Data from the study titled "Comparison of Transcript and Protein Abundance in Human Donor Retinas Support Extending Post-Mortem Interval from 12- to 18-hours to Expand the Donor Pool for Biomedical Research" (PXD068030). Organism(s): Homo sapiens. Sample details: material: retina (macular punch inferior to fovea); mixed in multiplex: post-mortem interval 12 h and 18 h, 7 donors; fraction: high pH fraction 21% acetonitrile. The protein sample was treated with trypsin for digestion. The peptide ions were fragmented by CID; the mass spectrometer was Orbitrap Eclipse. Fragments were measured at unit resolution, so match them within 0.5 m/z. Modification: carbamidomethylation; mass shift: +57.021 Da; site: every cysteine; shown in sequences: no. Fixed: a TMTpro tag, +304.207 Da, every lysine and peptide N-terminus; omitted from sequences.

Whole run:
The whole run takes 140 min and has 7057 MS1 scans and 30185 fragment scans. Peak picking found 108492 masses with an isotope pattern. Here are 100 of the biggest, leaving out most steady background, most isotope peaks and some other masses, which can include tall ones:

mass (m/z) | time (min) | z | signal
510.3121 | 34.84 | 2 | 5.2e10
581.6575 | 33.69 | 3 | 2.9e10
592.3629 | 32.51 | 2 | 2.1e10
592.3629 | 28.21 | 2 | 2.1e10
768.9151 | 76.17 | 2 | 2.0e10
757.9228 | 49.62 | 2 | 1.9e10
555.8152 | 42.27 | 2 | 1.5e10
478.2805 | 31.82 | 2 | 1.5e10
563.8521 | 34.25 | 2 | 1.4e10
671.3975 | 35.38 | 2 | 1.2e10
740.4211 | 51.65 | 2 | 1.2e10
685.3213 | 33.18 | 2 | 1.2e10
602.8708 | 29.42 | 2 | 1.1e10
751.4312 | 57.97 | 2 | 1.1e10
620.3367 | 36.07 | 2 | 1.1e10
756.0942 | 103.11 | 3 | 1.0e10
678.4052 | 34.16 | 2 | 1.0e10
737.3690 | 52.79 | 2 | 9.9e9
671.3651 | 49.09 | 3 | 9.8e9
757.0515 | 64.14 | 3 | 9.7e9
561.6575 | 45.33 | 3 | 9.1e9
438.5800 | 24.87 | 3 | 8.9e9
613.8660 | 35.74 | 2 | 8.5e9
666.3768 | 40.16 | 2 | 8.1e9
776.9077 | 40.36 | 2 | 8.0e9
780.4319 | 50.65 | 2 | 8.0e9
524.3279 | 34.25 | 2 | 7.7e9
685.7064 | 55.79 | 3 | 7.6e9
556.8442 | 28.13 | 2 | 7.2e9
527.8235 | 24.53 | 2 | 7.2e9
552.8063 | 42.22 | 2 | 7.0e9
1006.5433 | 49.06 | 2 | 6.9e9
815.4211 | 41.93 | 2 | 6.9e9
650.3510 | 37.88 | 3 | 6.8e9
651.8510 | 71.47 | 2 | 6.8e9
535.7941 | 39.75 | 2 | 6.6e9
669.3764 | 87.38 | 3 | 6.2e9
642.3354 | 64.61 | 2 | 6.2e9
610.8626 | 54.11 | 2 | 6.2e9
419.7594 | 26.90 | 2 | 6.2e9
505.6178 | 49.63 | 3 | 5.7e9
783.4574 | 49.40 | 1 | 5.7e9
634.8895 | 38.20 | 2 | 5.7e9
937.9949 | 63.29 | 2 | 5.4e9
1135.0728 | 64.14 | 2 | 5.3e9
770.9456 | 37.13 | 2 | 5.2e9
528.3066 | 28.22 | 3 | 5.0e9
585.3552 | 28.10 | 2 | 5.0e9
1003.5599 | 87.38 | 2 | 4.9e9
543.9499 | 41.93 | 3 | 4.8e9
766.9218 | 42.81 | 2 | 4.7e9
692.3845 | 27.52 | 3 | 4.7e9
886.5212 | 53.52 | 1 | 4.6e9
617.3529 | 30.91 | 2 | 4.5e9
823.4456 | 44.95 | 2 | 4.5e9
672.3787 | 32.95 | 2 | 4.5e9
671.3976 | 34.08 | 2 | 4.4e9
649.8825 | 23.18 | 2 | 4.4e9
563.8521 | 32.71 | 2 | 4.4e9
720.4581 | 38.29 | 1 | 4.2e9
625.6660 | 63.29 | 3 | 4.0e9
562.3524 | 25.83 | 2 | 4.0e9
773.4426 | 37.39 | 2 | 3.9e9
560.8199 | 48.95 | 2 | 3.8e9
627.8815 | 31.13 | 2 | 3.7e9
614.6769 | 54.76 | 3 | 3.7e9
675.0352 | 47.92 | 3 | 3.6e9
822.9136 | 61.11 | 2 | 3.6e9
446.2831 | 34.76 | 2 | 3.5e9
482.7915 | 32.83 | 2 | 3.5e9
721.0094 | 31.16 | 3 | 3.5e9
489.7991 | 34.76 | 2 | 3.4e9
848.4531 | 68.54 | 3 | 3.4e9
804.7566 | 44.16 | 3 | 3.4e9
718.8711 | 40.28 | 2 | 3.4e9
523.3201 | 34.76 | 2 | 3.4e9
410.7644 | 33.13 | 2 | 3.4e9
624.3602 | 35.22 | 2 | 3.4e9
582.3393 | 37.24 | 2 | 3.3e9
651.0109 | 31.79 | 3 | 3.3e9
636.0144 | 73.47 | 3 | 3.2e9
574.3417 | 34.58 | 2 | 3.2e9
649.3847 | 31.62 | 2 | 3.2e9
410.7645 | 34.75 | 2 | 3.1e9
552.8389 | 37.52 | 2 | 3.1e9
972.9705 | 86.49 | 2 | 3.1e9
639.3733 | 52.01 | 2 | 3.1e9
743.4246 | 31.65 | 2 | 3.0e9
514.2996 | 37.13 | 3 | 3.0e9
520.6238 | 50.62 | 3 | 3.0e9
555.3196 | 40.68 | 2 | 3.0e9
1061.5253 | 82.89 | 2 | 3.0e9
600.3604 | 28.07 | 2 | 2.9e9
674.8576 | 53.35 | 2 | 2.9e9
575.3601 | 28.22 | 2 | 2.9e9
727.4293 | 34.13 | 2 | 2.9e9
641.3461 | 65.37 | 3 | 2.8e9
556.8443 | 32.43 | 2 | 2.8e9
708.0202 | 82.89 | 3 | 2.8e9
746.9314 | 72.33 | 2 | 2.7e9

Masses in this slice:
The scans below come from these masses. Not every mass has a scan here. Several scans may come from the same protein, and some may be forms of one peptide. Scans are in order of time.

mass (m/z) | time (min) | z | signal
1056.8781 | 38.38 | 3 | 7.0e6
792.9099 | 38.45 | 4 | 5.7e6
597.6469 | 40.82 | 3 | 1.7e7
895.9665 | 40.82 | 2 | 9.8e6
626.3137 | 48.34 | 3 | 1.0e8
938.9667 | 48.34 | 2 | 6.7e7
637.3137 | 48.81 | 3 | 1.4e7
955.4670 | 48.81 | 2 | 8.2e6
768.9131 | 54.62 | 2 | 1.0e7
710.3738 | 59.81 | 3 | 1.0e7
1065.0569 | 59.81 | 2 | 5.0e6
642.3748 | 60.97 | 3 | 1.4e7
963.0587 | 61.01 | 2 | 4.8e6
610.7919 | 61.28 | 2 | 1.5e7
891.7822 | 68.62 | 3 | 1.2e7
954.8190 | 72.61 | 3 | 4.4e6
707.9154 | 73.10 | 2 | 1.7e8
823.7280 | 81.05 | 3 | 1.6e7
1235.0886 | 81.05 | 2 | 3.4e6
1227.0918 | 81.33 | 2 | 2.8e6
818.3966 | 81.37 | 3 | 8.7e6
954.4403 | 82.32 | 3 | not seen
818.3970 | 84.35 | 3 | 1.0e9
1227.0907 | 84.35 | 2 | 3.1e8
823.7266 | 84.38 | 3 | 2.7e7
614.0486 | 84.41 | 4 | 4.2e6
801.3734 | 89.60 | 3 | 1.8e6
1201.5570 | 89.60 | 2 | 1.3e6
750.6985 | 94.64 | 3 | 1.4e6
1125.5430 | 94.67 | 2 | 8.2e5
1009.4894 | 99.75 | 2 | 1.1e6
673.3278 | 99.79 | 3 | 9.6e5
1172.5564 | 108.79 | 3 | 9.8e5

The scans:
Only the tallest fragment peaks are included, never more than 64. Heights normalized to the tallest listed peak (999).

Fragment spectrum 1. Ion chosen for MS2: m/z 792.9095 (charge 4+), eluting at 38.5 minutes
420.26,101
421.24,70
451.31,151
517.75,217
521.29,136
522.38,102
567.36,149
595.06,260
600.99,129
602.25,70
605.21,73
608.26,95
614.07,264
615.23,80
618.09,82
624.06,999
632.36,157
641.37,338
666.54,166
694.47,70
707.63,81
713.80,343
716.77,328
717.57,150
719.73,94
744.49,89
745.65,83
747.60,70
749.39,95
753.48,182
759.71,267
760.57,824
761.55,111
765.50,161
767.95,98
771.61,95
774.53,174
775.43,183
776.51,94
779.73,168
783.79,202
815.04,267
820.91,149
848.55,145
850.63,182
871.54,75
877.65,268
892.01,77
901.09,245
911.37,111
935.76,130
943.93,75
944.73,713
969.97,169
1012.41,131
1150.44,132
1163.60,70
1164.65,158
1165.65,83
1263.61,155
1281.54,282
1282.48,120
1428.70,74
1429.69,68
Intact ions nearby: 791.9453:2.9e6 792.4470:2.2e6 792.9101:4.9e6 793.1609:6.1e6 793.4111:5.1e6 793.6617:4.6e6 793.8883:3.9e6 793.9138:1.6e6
Peaks accounted for: {"y5": 521.29, "y6 +S": 608.26, "y9 +DST": 911.37, "y10 +T": 1012.41, "y13 +PTA": 1281.54, "y13^2+": 641.37, "b3 +PAE": 602.25, "b4^2+ +K": 517.75, "b7^2+ +PAE": 666.54, "b8^2+ +T": 716.77, "b9^2+ +P": 765.50, "b10^2+ +V": 815.04, "b12^2+ +AT": 901.09, "b13^2+ +S": 944.73, "b13-H2O^2+": 935.76, "b11^2+ or y23-H2O^3+": 850.63, "y13 M+1": 1282.48}
Proposed sequence: PAEKPAETPVATSPTATDSTSGDSSR
Match probability: 99%
Protein: UV excision repair protein RAD23 homolog B (RAD23B, P54727)

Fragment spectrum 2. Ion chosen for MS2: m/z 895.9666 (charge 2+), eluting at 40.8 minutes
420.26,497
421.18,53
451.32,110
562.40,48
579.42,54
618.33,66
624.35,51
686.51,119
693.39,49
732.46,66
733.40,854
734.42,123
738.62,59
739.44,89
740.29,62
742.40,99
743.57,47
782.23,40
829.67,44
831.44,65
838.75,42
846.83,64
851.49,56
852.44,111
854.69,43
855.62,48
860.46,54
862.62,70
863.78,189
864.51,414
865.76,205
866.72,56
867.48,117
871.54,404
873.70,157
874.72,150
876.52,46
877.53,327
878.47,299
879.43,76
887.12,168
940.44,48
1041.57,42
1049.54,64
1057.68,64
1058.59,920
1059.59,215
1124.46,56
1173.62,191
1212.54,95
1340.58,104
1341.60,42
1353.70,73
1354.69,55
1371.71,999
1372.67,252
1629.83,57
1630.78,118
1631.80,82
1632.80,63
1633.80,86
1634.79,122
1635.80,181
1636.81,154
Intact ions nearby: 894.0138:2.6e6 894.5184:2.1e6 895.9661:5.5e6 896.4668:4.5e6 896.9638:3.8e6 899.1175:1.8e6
Peaks accounted for: {"y1 +K": 451.32, "y2 +Q": 579.42, "y3 +Y": 742.40, "y4 +M": 873.70, "y6 +GQ": 1058.59, "y7 +N[+0.9840]": 1173.62, "y9 +PT": 1371.71, "y9^2+": 686.51, "b1 +D": 420.26, "b3 +PT": 618.33, "b4 +N[+0.9840]": 733.40, "b7 +GQM": 1049.54, "b8 +Y": 1212.54, "b9 +Q": 1340.58, "y2-NH3": 562.40, "y4-H2O": 855.62, "y6-NH3": 1041.57, "y9-H2O": 1353.70, "parent-H2O^2+": 887.12, "b1 M+1": 421.18, "b4 M+1": 734.42, "y3 M+1": 743.57, "y6 M+1": 1059.59, "b9 M+1": 1341.60, "y9 M+1": 1372.67}
Proposed sequence: DPTN[+0.9840]GQMYQK
Match probability: 98%
Protein: Ubiquitin conjugation factor E4 A (UBE4A, Q14139)

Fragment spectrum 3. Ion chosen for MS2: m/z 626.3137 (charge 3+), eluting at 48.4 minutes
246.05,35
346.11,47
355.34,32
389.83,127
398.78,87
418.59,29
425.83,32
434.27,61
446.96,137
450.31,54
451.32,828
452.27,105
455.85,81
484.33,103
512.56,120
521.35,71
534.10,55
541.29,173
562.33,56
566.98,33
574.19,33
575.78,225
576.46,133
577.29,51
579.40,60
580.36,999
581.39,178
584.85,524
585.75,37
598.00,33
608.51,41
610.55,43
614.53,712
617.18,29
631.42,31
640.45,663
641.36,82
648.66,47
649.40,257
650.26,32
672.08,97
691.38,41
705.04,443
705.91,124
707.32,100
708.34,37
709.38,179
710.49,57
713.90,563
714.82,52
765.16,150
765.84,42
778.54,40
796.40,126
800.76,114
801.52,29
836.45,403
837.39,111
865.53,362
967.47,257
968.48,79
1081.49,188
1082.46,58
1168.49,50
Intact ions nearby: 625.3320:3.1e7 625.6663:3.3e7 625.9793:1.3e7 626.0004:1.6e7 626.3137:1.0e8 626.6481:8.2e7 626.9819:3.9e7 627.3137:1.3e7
Peaks accounted for: {"y1 +K": 451.32, "y2 +E": 580.36, "y3 +E": 709.38, "y3^2+": 355.34, "y4 +S": 796.40, "y4^2+": 398.78, "y5^2+ +N": 455.85, "b3 +ESW": 707.32, "b4 +E": 836.45, "b5 +M": 967.47, "b5^2+": 484.33, "b6 +N": 1081.49, "b6^2+": 541.29, "b7 +S": 1168.49, "b7^2+": 584.85, "b8^2+ +E": 649.40, "b9^2+ +E": 713.90, "y2-H2O": 562.33, "y3-H2O": 691.38, "y5-H2O^2+": 446.96, "b7-H2O^2+": 575.78, "b8-H2O^2+": 640.45, "b9-H2O^2+": 705.04, "y1 M+1": 452.27, "y2 M+1": 581.39, "b3 M+1": 708.34, "y3 M+1": 710.49, "b4 M+1": 837.39, "b5 M+1": 968.48, "b6 M+1": 1082.46}
Proposed sequence: ESWEMNSEEK
Match probability: 99%
Protein: Peptidyl-prolyl cis-trans isomerase FKBP4 (FKBP4, Q02790)

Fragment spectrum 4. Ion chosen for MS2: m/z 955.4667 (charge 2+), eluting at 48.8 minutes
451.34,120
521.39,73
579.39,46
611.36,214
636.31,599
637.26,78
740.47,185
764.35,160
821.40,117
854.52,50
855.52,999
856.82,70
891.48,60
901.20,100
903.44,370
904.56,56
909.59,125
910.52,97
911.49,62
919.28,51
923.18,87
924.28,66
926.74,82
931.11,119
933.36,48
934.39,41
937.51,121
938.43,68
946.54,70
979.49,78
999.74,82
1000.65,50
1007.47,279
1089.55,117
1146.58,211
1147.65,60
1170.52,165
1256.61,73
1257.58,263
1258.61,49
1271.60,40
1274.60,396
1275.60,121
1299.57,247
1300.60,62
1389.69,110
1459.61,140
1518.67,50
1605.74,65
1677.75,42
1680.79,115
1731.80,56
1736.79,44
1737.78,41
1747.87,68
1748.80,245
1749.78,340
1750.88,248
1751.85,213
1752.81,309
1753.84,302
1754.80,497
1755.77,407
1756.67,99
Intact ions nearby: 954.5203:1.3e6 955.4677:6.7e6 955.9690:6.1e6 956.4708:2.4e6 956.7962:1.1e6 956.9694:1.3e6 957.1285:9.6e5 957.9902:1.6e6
Peaks accounted for: {"y1 +K": 451.34, "y2 +C": 611.36, "y3 +E": 740.47, "y4 +Y": 903.44, "y5 +W": 1089.55, "y6 +G": 1146.58, "y7 +Q": 1274.60, "y8 +D": 1389.69, "y9 +E": 1518.67, "b2 +SE": 521.39, "b3 +D": 636.31, "b4 +Q": 764.35, "b5 +G": 821.40, "b6 +W": 1007.47, "b7 +Y": 1170.52, "b8 +E": 1299.57, "b9 +C": 1459.61, "y7-H2O": 1256.61, "y7-NH3": 1257.58, "a6": 979.49, "a8": 1271.60, "parent-H2O^2+": 946.54, "b3 M+1": 637.26, "y4 M+1": 904.56, "y6 M+1": 1147.65, "y7-NH3 M+1": 1258.61, "y7 M+1": 1275.60, "b8 M+1": 1300.60}
Proposed sequence: SEDQGWYECK
Match probability: 99%
Protein: Protein turtle homolog B (IGSF9B, Q9UPX0)

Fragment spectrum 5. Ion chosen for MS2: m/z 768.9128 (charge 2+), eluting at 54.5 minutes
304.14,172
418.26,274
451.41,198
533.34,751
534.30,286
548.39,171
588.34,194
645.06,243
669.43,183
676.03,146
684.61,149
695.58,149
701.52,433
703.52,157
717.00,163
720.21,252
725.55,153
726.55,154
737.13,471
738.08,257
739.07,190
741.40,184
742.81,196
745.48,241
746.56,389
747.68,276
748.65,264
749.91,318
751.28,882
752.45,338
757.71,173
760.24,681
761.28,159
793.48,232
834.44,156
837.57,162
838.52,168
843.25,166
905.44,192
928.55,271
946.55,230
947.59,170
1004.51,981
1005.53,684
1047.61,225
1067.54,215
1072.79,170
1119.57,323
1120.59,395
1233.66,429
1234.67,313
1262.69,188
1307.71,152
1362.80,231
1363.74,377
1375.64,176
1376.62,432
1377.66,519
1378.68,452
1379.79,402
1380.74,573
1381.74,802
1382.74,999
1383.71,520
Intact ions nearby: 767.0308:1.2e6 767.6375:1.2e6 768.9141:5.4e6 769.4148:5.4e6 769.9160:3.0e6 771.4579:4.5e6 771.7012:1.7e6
Peaks accounted for: {"y2 +ER": 304.14, "y8": 905.44, "y9 +V": 1004.51, "y10 +D": 1119.57, "b1 +L": 418.26, "b2 +D": 533.34, "b4 +VN": 746.56, "b6 +SL": 946.55, "b7 +T": 1047.61, "b9 +GE": 1233.66, "b10 +E": 1362.80, "b6-H2O": 928.55, "parent-H2O^2+": 760.24, "b2 M+1": 534.30, "b6 M+1": 947.59, "y9 M+1": 1005.53, "b9 M+1": 1234.67}
Proposed sequence: LDVNSLTGEER
Match probability: 99%
Protein: Chromodomain-helicase-DNA-binding protein 9 (CHD9, Q3L8U1)

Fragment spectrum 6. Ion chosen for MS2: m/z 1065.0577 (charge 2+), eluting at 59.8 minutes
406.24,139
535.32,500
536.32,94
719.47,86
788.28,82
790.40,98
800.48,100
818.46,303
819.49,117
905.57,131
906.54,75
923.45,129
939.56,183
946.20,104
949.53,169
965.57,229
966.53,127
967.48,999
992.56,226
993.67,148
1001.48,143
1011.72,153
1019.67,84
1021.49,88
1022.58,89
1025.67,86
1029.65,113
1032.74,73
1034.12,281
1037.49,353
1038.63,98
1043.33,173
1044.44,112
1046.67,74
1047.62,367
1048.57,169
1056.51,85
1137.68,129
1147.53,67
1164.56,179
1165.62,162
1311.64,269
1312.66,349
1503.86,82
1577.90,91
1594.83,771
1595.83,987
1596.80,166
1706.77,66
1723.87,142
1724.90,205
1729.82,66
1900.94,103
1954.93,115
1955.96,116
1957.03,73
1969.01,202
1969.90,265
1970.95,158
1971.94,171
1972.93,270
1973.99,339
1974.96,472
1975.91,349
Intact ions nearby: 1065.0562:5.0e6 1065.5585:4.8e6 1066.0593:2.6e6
Peaks accounted for: {"y8": 905.57, "y9 +S": 992.56, "y11 +TA": 1164.56, "y15": 1594.83, "y16 +E": 1723.87, "b1 +T": 406.24, "b2 +E": 535.32, "b4 +PS": 719.47, "b6 +VF": 965.57, "b8 +TA": 1137.68, "b16": 1954.93, "y10-NH3": 1046.67, "y11-NH3": 1147.53, "y16-NH3": 1706.77, "a5": 790.40, "b5-H2O or y7-H2O": 800.48, "y7 or b5": 818.46, "y12 or b10": 1311.64, "b2 M+1": 536.32, "y8 M+1": 906.54, "b6 M+1": 966.53, "y9 M+1": 993.67, "y11 M+1": 1165.62, "b16 M+1": 1955.96}
Proposed sequence: TEPSVFTASSSNSELIR
Match probability: 99%
Protein: Deubiquitinating protein VCPIP1 (VCPIP1, Q96JH7)

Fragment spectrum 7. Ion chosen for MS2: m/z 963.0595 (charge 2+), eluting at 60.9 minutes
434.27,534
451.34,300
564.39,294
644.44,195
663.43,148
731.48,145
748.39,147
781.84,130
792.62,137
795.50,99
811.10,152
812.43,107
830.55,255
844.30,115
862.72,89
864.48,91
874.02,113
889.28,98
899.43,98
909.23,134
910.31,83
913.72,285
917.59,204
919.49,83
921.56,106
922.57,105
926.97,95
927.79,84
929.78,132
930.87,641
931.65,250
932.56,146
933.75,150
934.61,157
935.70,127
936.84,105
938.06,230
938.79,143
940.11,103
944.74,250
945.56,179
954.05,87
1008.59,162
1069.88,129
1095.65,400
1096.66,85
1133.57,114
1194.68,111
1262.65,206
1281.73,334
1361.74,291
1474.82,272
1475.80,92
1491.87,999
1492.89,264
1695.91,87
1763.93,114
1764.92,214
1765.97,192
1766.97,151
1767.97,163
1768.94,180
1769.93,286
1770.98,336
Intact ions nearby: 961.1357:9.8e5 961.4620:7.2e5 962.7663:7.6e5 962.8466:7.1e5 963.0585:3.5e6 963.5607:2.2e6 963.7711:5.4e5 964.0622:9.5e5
Peaks accounted for: {"y1 +K": 451.34, "y2 +L": 564.39, "y3 +V": 663.43, "y4 +Q[+0.9840]": 792.62, "y5 +E": 921.56, "y6 +S": 1008.59, "y7 +S": 1095.65, "y8 +V": 1194.68, "y9 +S": 1281.73, "y11 +PI": 1491.87, "b1 +E": 434.27, "b3 +PI": 644.44, "b4 +S": 731.48, "b5 +V": 830.55, "b6 +S": 917.59, "b8 +SE": 1133.57, "b9 +Q[+0.9840]": 1262.65, "b10 +V": 1361.74, "b11 +L": 1474.82, "b5-H2O": 812.43, "parent-H2O^2+": 954.05, "y7 M+1": 1096.66, "b11 M+1": 1475.80, "y11 M+1": 1492.89}
Proposed sequence: EPISVSSEQ[+0.9840]VLK
Match probability: 99%
Protein: Carbonic anhydrase 2 (CA2, P00918)

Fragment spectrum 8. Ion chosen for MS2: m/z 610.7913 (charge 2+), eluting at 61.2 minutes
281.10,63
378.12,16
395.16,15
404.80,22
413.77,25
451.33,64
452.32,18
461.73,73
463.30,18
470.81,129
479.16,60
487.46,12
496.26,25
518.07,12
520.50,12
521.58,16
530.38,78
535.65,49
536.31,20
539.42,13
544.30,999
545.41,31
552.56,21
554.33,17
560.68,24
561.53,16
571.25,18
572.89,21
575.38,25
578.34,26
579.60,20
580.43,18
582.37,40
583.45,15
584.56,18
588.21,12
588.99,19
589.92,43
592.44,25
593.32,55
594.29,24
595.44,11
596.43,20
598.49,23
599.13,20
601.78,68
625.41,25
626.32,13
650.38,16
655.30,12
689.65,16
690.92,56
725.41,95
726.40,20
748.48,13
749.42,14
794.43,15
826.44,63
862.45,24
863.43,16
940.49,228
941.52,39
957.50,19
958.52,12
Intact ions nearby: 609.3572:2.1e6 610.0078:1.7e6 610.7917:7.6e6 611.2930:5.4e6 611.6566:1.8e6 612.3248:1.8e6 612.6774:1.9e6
Peaks accounted for: {"y2 +FD": 281.10, "y4 +TN": 496.26, "b3 +SAD": 578.34, "b4 +F": 725.41, "b5 +T": 826.44, "b6 +N": 940.49, "y4-NH3": 479.16, "parent-H2O^2+": 601.78, "b4 M+1": 726.40, "b6 M+1": 941.52}
Proposed sequence: SADFTNFD
Match probability: 99%
Protein: Carbonic anhydrase 2 (CA2, P00918)

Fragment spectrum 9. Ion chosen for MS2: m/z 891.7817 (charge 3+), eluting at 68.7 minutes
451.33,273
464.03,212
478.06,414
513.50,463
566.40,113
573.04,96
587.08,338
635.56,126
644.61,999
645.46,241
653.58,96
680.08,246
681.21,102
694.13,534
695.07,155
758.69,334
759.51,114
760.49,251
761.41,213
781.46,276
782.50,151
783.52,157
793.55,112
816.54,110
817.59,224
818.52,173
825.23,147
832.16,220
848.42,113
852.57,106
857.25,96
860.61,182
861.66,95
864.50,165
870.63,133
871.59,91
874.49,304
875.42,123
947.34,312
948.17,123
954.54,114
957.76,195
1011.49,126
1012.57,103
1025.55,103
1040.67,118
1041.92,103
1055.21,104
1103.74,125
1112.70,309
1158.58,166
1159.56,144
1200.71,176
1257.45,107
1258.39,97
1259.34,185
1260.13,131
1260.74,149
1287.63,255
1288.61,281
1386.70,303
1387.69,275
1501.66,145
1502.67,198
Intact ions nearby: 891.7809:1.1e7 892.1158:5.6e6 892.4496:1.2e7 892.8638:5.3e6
Peaks accounted for: {"y1 +K": 451.33, "y2 +D": 566.40, "y4 +SQ": 781.46, "y6 +DD": 1011.49, "y7 +F": 1158.58, "y8 +E": 1287.63, "y9 +V": 1386.70, "y10 +N[+0.9840]": 1501.66, "y11^2+ +F": 825.23, "y12^2+ +A": 860.61, "y14^2+ +GH": 957.76, "b4": 760.49, "b5 +G": 817.59, "b6 +H": 954.54, "b6^2+": 478.06, "b7 +A": 1025.55, "b7^2+": 513.50, "b8^2+ +F": 587.08, "b9^2+ +N[+0.9840]": 644.61, "b11^2+ +VE": 758.69, "b12^2+ +F": 832.16, "b14^2+ +DD": 947.34, "b10^2+ or y9^2+": 694.13, "y4 M+1": 782.50, "y6 M+1": 1012.57, "y7 M+1": 1159.56, "y9 M+1": 1387.69}
Proposed sequence: ILNN[+0.9840]GHAFN[+0.9840]VEFDDSQDK
Match probability: 85%
Other candidates: another sequence or form (15%)
Protein: Carbonic anhydrase 2 (CA2, P00918)

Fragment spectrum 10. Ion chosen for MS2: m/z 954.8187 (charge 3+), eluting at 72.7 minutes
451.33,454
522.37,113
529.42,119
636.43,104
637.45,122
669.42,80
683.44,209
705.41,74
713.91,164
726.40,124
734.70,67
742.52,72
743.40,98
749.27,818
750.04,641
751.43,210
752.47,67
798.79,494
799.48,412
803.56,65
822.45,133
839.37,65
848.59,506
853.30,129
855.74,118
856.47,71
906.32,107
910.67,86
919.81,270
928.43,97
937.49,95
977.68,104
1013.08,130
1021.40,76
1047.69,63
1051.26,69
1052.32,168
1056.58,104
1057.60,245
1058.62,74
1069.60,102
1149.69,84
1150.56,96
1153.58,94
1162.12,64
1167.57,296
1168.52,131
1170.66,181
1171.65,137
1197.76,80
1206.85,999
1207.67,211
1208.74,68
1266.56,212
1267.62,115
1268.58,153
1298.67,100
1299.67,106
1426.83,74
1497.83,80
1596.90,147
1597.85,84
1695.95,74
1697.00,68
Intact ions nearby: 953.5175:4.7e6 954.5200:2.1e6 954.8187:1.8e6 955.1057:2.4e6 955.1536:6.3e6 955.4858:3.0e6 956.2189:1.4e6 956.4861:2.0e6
Peaks accounted for: {"y1 +K": 451.33, "y2 +A": 522.37, "y3 +N": 636.43, "y4 +N[+0.9840]": 751.43, "y5 +A": 822.45, "y6 +D": 937.49, "y8 +DD": 1167.57, "y9 +V": 1266.56, "y10^2+ +V": 683.44, "b3 +QFY": 743.40, "b6 +DQA": 1057.60, "b6^2+": 529.42, "b7 +L": 1170.66, "b8 +Q": 1298.67, "b9 +Q": 1426.83, "b9^2+": 713.91, "b10 +A": 1497.83, "b10^2+": 749.27, "b11 +V": 1596.90, "b11^2+": 798.79, "b12 +V": 1695.95, "b12^2+": 848.59, "b13^2+ +D": 906.32, "b16^2+ +DDA": 1056.58, "b19^2+ +N[+0.9840]NA": 1206.85, "y8-NH3": 1150.56, "b3-NH3": 726.40, "b7-NH3": 1153.58, "b12-H2O^2+": 839.37, "b16-H2O^2+": 1047.69, "b18-H2O^2+": 1162.12, "b19-H2O^2+": 1197.76, "y4 M+1": 752.47, "b6 M+1": 1058.62, "y8 M+1": 1168.52, "b7 M+1": 1171.65, "y9 M+1": 1267.62, "b11 M+1": 1597.85, "b12 M+1": 1697.00}
Proposed sequence: QFYDQALQQAVVDDDAN[+0.9840]NAK
Match probability: 55%
Other candidates: QFYDQALQQAVVDDDANN[+0.9840]AK (45%)
The site of the modification is ambiguous.
Protein: CD81 antigen (CD81, P60033)

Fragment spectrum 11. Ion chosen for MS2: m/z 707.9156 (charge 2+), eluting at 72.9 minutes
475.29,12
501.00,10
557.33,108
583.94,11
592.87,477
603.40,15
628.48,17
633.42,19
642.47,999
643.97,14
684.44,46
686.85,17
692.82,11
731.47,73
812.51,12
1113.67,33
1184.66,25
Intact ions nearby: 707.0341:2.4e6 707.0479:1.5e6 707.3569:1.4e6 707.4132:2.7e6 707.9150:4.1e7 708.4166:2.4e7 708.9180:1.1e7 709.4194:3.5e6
Peaks accounted for: {"y7": 684.44, "b3 +AVQ": 603.40, "b4 +Q": 731.47, "b8": 1113.67, "b8^2+": 557.33, "b9 +A": 1184.66}
Proposed sequence: AVQQPDGLAVL
Match probability: 90%
Protein: Carbonic anhydrase 2 (CA2, P00918)

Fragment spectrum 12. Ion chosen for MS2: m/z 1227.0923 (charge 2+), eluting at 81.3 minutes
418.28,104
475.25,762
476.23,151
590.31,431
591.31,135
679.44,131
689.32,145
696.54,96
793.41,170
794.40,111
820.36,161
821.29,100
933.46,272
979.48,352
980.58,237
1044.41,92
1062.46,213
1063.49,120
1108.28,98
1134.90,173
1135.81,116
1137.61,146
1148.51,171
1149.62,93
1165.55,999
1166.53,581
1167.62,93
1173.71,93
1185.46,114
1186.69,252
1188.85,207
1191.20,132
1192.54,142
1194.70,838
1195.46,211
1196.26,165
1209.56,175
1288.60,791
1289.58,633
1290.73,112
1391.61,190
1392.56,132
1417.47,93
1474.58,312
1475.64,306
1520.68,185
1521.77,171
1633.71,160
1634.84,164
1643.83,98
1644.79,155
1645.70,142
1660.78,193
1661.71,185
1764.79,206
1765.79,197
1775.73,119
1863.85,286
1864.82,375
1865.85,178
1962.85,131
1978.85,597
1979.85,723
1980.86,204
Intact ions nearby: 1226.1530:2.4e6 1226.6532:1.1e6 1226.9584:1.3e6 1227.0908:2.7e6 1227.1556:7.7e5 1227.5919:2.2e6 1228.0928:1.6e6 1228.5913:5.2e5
Peaks accounted for: {"y3 +NWR": 475.25, "y4 +D": 590.31, "y5 +V": 689.32, "y6 +M": 820.36, "y7 +L": 933.46, "y8 +E": 1062.46, "y10 +PE": 1288.60, "y11 +E": 1417.47, "y12 +G": 1474.58, "y14 +GE": 1660.78, "b1 +L": 418.28, "b3 +NF": 679.44, "b4 +N": 793.41, "b6 +GE": 979.48, "b8 +GE": 1165.55, "b10 +PE": 1391.61, "b11 +E": 1520.68, "b12 +L": 1633.71, "b13 +M": 1764.79, "b14 +V": 1863.85, "b15 +D": 1978.85, "y8-H2O": 1044.41, "b8-NH3": 1148.51, "a8": 1137.61, "y3 M+1": 476.23, "y4 M+1": 591.31, "b4 M+1": 794.40, "y6 M+1": 821.29, "b6 M+1": 980.58, "y8 M+1": 1063.49, "b8-NH3 M+1": 1149.62, "b8 M+1": 1166.53, "y10 M+1": 1289.58, "b10 M+1": 1392.56, "y12 M+1": 1475.64, "b11 M+1": 1521.77, "b12 M+1": 1634.84, "y14 M+1": 1661.71, "b13 M+1": 1765.79, "b14 M+1": 1864.82, "b15 M+1": 1979.85}
Proposed sequence: LNFNGEGEPEELMVDNWR
Match probability: 99%
Protein: Carbonic anhydrase 2 (CA2, P00918)

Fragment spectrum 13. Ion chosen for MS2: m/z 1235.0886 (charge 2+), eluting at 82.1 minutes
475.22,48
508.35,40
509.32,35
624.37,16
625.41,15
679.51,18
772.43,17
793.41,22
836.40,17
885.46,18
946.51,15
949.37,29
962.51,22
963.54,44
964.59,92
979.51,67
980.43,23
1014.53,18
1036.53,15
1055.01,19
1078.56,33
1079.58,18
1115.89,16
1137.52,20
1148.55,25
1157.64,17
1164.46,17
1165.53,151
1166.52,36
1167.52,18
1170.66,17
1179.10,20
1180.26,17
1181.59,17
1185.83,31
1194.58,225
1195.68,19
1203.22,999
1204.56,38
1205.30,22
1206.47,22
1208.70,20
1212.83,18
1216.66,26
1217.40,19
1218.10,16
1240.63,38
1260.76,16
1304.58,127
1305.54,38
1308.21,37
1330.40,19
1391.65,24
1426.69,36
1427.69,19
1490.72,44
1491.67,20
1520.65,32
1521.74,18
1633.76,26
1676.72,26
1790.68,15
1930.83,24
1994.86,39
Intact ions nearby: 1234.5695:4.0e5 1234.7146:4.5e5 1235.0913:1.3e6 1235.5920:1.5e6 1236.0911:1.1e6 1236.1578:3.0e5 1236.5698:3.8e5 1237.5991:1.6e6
Compared with scan 12, this peptide measures about 15.99 Da heavier. Recurring here: that scan's b4, b6, b8, b10, b11, b12 and y3. Shifted by that mass: scan 12's b15 to 1994.86, y6 to 836.40, y7 to 949.37, y8 to 1078.56, y10 to 1304.58.
Peaks accounted for: {"y3 +NWR": 475.22, "y6 +M[+15.9949]VD": 836.40, "y7 +L": 949.37, "y8 +E": 1078.56, "y10 +PE": 1304.58, "y12 +GE": 1490.72, "y14 +GE": 1676.72, "b4": 793.41, "b6 +GE": 979.51, "b7 +G": 1036.53, "b8 +E": 1165.53, "b10 +PE": 1391.65, "b11 +E": 1520.65, "b12 +L": 1633.76, "b15 +M[+15.9949]VD": 1994.86, "b6-NH3": 962.51, "b8-NH3": 1148.55, "b6 M+1": 980.43, "y8 M+1": 1079.58, "b8 M+1": 1166.52, "y10 M+1": 1305.54, "y12 M+1": 1491.67, "b11 M+1": 1521.74}
Proposed sequence: LNFNGEGEPEELM[+15.9949]VDNWR
Match probability: 99%
Protein: Carbonic anhydrase 2 (CA2, P00918)

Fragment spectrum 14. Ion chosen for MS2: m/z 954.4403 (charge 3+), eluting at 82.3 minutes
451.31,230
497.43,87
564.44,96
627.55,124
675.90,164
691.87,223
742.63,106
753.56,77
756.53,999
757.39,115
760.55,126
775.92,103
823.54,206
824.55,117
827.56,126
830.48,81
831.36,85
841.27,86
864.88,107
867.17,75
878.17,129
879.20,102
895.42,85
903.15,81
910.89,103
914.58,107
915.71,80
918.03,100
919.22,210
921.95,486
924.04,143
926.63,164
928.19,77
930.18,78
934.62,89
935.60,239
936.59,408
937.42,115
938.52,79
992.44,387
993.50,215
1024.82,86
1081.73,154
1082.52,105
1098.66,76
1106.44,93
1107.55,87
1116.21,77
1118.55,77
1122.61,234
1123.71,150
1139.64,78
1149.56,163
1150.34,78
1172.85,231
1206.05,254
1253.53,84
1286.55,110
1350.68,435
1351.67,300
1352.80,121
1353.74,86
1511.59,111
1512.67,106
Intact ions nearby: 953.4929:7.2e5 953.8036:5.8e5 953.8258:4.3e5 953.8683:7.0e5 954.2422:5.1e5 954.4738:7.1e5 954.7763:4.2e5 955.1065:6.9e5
Peaks accounted for: {"y7": 895.42, "y8 +P": 992.44, "y9 +N": 1106.44, "y11 +PF": 1350.68, "y11^2+": 675.90, "b6^2+": 497.43, "b9^2+ +MEE": 691.87, "b10 +E": 1511.59, "b10^2+": 756.53, "b13^2+ +PFN": 935.60, "b17^2+": 1172.85, "b19^2+ +EV": 1286.55, "y10^2+ or b8^2+": 627.55, "y10 or b8": 1253.53, "y11 M+1": 1351.67, "b10 M+1": 1512.67}
Proposed sequence: AHFFADMEEEPFNPDYVEVDR
Match probability: 99%
Protein: Chromodomain-helicase-DNA-binding protein 9 (CHD9, Q3L8U1)

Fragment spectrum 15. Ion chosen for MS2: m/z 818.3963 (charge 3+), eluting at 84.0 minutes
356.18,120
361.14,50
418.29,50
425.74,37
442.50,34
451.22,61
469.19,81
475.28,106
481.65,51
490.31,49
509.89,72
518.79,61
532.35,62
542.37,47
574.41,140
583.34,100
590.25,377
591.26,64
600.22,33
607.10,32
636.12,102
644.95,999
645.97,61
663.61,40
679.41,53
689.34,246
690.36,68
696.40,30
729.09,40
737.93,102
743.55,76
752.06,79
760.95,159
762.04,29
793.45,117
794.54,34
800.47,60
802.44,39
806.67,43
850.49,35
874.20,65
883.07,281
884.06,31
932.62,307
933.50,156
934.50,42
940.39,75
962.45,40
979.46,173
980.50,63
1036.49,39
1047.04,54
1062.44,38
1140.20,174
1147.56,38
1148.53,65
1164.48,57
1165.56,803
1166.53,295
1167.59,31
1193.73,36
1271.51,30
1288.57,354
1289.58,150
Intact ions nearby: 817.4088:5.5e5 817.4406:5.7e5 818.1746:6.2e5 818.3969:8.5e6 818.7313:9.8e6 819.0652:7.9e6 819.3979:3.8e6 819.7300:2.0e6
The same neutral mass as scan 12, in a different charge state, but 3 min later. Shared peaks include scan 12's b4, b6, b8, y3, y4, y5, y8 and y10.
Peaks accounted for: {"y2 +WR": 361.14, "y3 +N": 475.28, "y4 +D": 590.25, "y5 +V": 689.34, "y8 +ELM": 1062.44, "y10 +PE": 1288.57, "y10^2+": 644.95, "y12^2+ +GE": 737.93, "b1 +L": 418.29, "b2 +N": 532.35, "b3 +F": 679.41, "b4 +N": 793.45, "b5 +G": 850.49, "b6 +E": 979.46, "b7 +G": 1036.49, "b8 +E": 1165.56, "b8^2+": 583.34, "b10^2+ +PE": 696.40, "b11^2+ +E": 760.95, "b13^2+ +LM": 883.07, "b14^2+ +V": 932.62, "b16^2+ +DN": 1047.04, "b17^2+ +W": 1140.20, "b6-NH3": 962.45, "b8-H2O": 1147.56, "b8-NH3": 1148.53, "y4 M+1": 591.26, "y5 M+1": 690.36, "b4 M+1": 794.54, "b6 M+1": 980.50, "b8 M+1": 1166.53, "y10 M+1": 1289.58}
Proposed sequence: LNFNGEGEPEELMVDNWR
Match probability: 99%
Protein: Carbonic anhydrase 2 (CA2, P00918)

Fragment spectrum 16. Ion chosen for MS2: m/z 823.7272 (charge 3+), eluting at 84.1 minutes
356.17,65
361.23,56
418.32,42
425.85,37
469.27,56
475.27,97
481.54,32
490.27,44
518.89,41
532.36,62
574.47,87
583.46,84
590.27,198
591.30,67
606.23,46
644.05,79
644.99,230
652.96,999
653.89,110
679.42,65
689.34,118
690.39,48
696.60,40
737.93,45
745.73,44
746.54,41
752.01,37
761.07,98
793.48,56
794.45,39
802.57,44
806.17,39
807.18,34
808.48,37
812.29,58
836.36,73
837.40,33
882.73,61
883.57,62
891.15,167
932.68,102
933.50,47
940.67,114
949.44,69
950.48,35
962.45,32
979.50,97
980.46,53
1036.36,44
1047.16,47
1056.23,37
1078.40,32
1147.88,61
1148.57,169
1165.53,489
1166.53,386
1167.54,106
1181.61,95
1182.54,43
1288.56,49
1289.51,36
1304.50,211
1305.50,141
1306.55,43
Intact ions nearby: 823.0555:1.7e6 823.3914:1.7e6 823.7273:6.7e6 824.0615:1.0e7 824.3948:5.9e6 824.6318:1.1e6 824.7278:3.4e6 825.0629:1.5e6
Same neutral mass as scan 13, in a different charge state, but 2 min later. The peaks in common include scan 13's b4, b6, b8, y3, y6, y7, y8 and y10.
Peaks accounted for: {"y2 +WR": 361.23, "y3 +N": 475.27, "y4 +D": 590.27, "y5 +V": 689.34, "y6 +M[+15.9949]": 836.36, "y7 +L": 949.44, "y8 +E": 1078.40, "y10 +PE": 1304.50, "y10^2+": 652.96, "y12^2+ +GE": 745.73, "b1 +L": 418.32, "b2 +N": 532.36, "b3 +F": 679.42, "b4 +N": 793.48, "b6 +GE": 979.50, "b8 +GE": 1165.53, "b8^2+": 583.46, "b11^2+ +PEE": 761.07, "b13^2+ +LM[+15.9949]": 891.15, "b14^2+ +V": 940.67, "b6-NH3": 962.45, "y4 M+1": 591.30, "y5 M+1": 690.39, "y6 M+1": 837.40, "y7 M+1": 950.48, "b6 M+1": 980.46, "b8 M+1": 1166.53, "y10 M+1": 1305.50}
Proposed sequence: LNFNGEGEPEELM[+15.9949]VDNWR
Match probability: 99%
Protein: Carbonic anhydrase 2 (CA2, P00918)

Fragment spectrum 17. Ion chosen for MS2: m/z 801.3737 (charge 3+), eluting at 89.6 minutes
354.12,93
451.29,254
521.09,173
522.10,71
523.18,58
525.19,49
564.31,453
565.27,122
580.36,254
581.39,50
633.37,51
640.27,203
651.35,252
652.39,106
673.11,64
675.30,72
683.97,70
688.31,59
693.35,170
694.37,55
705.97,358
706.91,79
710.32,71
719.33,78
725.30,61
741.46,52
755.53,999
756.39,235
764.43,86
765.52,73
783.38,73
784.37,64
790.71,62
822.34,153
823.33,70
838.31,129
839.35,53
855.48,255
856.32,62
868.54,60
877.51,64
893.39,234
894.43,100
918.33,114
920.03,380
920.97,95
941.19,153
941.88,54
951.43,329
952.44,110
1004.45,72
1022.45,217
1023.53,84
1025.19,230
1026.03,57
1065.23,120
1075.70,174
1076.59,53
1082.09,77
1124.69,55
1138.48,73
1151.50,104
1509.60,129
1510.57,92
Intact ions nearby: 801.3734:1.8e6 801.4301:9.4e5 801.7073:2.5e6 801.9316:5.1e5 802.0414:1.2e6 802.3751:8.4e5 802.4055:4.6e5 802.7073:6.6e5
Peaks accounted for: {"y3 +TPH": 354.12, "y5 +PI": 564.31, "y6 +E": 693.35, "y7 +E": 822.34, "y8 +A": 893.39, "b3 +YIE": 710.32, "b5 +YM": 1004.45, "b7^2+ +CD": 640.27, "b8^2+ +M": 705.97, "b9 +V": 1509.60, "b9^2+": 755.53, "b12^2+ +AEE": 920.03, "b14^2+ +PI": 1025.19, "b15^2+ +T": 1075.70, "y6-H2O": 675.30, "b11^2+ or b4-H2O": 855.48, "y5 M+1": 565.27, "y6 M+1": 694.37, "y7 M+1": 823.33, "y8 M+1": 894.43, "b9 M+1": 1510.57}
Proposed sequence: YIEYMCDMVAEEPITPH
Match probability: 99%
Protein: Cyclin-G-associated kinase (GAK, O14976)

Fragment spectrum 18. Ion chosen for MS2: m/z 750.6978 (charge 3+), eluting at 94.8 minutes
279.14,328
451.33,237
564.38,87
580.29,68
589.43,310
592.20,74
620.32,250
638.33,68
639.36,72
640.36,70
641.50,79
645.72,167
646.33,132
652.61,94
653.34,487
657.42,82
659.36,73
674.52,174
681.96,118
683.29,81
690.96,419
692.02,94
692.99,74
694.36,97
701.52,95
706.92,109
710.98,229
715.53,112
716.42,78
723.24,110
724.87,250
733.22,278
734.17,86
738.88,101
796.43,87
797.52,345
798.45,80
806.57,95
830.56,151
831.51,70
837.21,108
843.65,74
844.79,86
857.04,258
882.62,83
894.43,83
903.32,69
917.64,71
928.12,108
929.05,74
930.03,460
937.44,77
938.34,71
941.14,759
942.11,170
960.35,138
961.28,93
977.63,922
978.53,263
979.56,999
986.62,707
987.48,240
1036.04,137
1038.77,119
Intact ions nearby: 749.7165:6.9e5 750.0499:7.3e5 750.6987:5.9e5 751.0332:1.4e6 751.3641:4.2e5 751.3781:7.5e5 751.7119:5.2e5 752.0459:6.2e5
Peaks accounted for: {"y2 +PY": 279.14, "y5 +TCV": 639.36, "y7 +TY": 903.32, "y8 +G": 960.35, "b8^2+": 589.43, "b9^2+ +L": 645.72, "b10^2+ +G": 674.52, "b11^2+ +T": 724.87, "b12^2+ +Y": 806.57, "b13^2+ +T": 857.04, "b15^2+ +CV": 986.62, "b5-H2O": 830.56, "b8-H2O^2+": 580.29, "b12-H2O^2+": 797.52, "b14-H2O^2+": 928.12, "b6 or b15-H2O^2+": 977.63, "b5-H2O M+1": 831.51, "y8 M+1": 961.28}
Proposed sequence: IEEATEEALGTYTCVPY
Match probability: 90%
Protein: Protein turtle homolog B (IGSF9B, Q9UPX0)

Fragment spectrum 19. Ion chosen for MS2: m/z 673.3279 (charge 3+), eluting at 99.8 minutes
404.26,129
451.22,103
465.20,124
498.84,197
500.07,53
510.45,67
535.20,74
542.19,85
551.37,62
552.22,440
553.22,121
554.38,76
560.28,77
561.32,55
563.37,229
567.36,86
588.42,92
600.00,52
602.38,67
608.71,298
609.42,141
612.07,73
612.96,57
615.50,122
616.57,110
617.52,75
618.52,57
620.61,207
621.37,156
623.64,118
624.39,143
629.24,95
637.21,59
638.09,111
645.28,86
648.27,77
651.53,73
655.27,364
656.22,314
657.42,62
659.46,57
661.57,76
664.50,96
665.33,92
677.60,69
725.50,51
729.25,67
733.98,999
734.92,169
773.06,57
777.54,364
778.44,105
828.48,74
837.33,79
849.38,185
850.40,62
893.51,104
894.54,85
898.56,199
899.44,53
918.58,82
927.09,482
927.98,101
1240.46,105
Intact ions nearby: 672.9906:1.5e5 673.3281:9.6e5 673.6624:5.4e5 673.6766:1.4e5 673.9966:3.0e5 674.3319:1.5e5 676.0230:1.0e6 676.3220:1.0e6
Peaks accounted for: {"y4": 465.20, "y5 +S": 552.22, "y6 +L": 665.33, "y8 +DL": 893.51, "b1 +V": 404.26, "b5": 849.38, "b6^2+ +F": 498.84, "b7^2+ +E": 563.37, "b8 +D": 1240.46, "b10^2+ +LL": 733.98, "b11^2+ +S": 777.54, "b13^2+ +NQ": 898.56, "b14^2+ +G": 927.09, "y5-NH3": 535.20, "y6-NH3": 648.27, "b3-H2O": 602.38, "y5 M+1": 553.22, "b5 M+1": 850.40}
Proposed sequence: VSENDFEDLLSNQGF
Match probability: 99%
Protein: Cyclin-G-associated kinase (GAK, O14976)

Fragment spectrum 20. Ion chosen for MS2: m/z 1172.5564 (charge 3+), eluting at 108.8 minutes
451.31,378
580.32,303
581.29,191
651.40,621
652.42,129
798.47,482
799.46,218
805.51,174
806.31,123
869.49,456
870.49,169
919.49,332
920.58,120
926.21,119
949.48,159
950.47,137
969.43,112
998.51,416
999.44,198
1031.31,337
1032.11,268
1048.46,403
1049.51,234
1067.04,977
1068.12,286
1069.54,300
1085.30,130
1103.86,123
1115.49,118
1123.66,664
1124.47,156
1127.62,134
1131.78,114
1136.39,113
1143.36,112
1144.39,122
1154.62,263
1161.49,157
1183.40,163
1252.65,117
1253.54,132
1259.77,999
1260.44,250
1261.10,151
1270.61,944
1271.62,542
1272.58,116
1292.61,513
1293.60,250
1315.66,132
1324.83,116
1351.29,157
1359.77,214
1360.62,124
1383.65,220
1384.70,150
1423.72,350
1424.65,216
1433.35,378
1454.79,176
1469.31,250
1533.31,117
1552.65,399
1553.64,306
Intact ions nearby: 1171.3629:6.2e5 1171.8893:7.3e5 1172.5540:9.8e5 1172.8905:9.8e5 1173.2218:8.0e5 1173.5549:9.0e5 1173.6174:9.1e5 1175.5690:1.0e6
Peaks accounted for: {"y1 +K": 451.31, "y2 +E": 580.32, "y3 +A": 651.40, "y4 +F": 798.47, "y5 +A": 869.49, "y6 +E": 998.51, "y7 +A": 1069.54, "y9 +SN": 1270.61, "y10 +I": 1383.65, "y11 +A": 1454.79, "b5": 919.49, "b6 +E": 1048.46, "b7 +I": 1161.49, "b8 +M": 1292.61, "b9 +M": 1423.72, "b10 +E": 1552.65, "b11^2+ +G": 805.51, "b14^2+ +CEY": 1031.31, "b15^2+ +A": 1067.04, "b16^2+ +I": 1123.66, "b19^2+ +SNA": 1259.77, "b21^2+ +EA": 1359.77, "b22^2+ +F": 1433.35, "b24^2+ +AE": 1533.31, "y9-H2O": 1252.65, "y3 M+1": 652.42, "y4 M+1": 799.46, "y5 M+1": 870.49, "b5 M+1": 920.58, "y6 M+1": 999.44, "b6 M+1": 1049.51, "y9 M+1": 1271.62, "b8 M+1": 1293.60, "y10 M+1": 1384.70, "b9 M+1": 1424.65, "b10 M+1": 1553.64}
Proposed sequence: EEQDIEIMMEGCEYAISNAEAFAEK
Match probability: 99%
Protein: Exocyst complex component 1 (EXOC1, Q9NV70)

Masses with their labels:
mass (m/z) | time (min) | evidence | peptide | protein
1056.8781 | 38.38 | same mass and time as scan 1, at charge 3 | PAEKPAETPVATSPTATDSTSGDSSR | RAD23B
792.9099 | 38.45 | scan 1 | PAEKPAETPVATSPTATDSTSGDSSR | RAD23B
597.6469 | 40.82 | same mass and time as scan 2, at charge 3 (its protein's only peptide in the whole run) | DPTN[+0.9840]GQMYQK | UBE4A (rests on one peptide)
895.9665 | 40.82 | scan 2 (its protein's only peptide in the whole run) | DPTN[+0.9840]GQMYQK | UBE4A (rests on one peptide)
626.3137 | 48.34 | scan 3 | ESWEMNSEEK | FKBP4
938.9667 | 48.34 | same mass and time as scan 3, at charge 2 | ESWEMNSEEK | FKBP4
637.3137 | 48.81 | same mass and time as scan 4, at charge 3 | SEDQGWYECK | IGSF9B
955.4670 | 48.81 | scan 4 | SEDQGWYECK | IGSF9B
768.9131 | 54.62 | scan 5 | LDVNSLTGEER | CHD9
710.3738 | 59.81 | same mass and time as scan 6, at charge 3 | TEPSVFTASSSNSELIR | VCPIP1
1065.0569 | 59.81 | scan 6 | TEPSVFTASSSNSELIR | VCPIP1
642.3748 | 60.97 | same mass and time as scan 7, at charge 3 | EPISVSSEQ[+0.9840]VLK | CA2
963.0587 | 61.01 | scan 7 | EPISVSSEQ[+0.9840]VLK | CA2
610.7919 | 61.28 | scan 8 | SADFTNFD | CA2
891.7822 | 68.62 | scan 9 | ILNN[+0.9840]GHAFN[+0.9840]VEFDDSQDK | CA2
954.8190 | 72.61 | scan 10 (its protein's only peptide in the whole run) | QFYDQALQQAVVDDDAN[+0.9840]NAK (site uncertain) | CD81 (rests on one peptide)
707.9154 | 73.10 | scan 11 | AVQQPDGLAVL | CA2
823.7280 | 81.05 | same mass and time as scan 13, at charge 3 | LNFNGEGEPEELM[+15.9949]VDNWR | CA2
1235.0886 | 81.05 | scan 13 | LNFNGEGEPEELM[+15.9949]VDNWR | CA2
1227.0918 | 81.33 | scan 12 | LNFNGEGEPEELMVDNWR | CA2
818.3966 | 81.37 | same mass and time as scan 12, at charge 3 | LNFNGEGEPEELMVDNWR | CA2
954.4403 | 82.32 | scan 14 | AHFFADMEEEPFNPDYVEVDR | CHD9
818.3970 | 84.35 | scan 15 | LNFNGEGEPEELMVDNWR | CA2
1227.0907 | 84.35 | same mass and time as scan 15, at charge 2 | LNFNGEGEPEELMVDNWR | CA2
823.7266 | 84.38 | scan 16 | LNFNGEGEPEELM[+15.9949]VDNWR | CA2
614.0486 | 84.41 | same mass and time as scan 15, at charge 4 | LNFNGEGEPEELMVDNWR | CA2
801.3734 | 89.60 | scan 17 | YIEYMCDMVAEEPITPH | GAK
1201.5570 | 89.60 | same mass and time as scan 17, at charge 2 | YIEYMCDMVAEEPITPH | GAK
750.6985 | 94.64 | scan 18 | IEEATEEALGTYTCVPY | IGSF9B
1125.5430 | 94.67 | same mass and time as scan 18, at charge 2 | IEEATEEALGTYTCVPY | IGSF9B
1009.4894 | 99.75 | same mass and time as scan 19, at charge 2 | VSENDFEDLLSNQGF | GAK
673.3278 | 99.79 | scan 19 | VSENDFEDLLSNQGF | GAK
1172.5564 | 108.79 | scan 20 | EEQDIEIMMEGCEYAISNAEAFAEK | EXOC1

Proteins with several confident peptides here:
- Scans 4 and 18: 2 peptides of Protein turtle homolog B (IGSF9B, Q9UPX0). These scans cover residues 105-114 and 384-400 of its 1349 residues.
- Scans 5 and 14: 2 peptides of Chromodomain-helicase-DNA-binding protein 9 (CHD9, Q3L8U1). These scans cover residues 757-777 and 2550-2560 of its 2897 residues.
- Scans 7, 8, 9, 11, 12, 13, 15 and 16: 5 peptides of Carbonic anhydrase 2 (CA2, P00918). These scans cover residues 59-76, 133-143, 172-179, 213-224 and 228-245 of its 260 residues.
- Scans 17 and 19: 2 peptides of Cyclin-G-associated kinase (GAK, O14976). These scans cover residues 555-571 and 1175-1189 of its 1311 residues.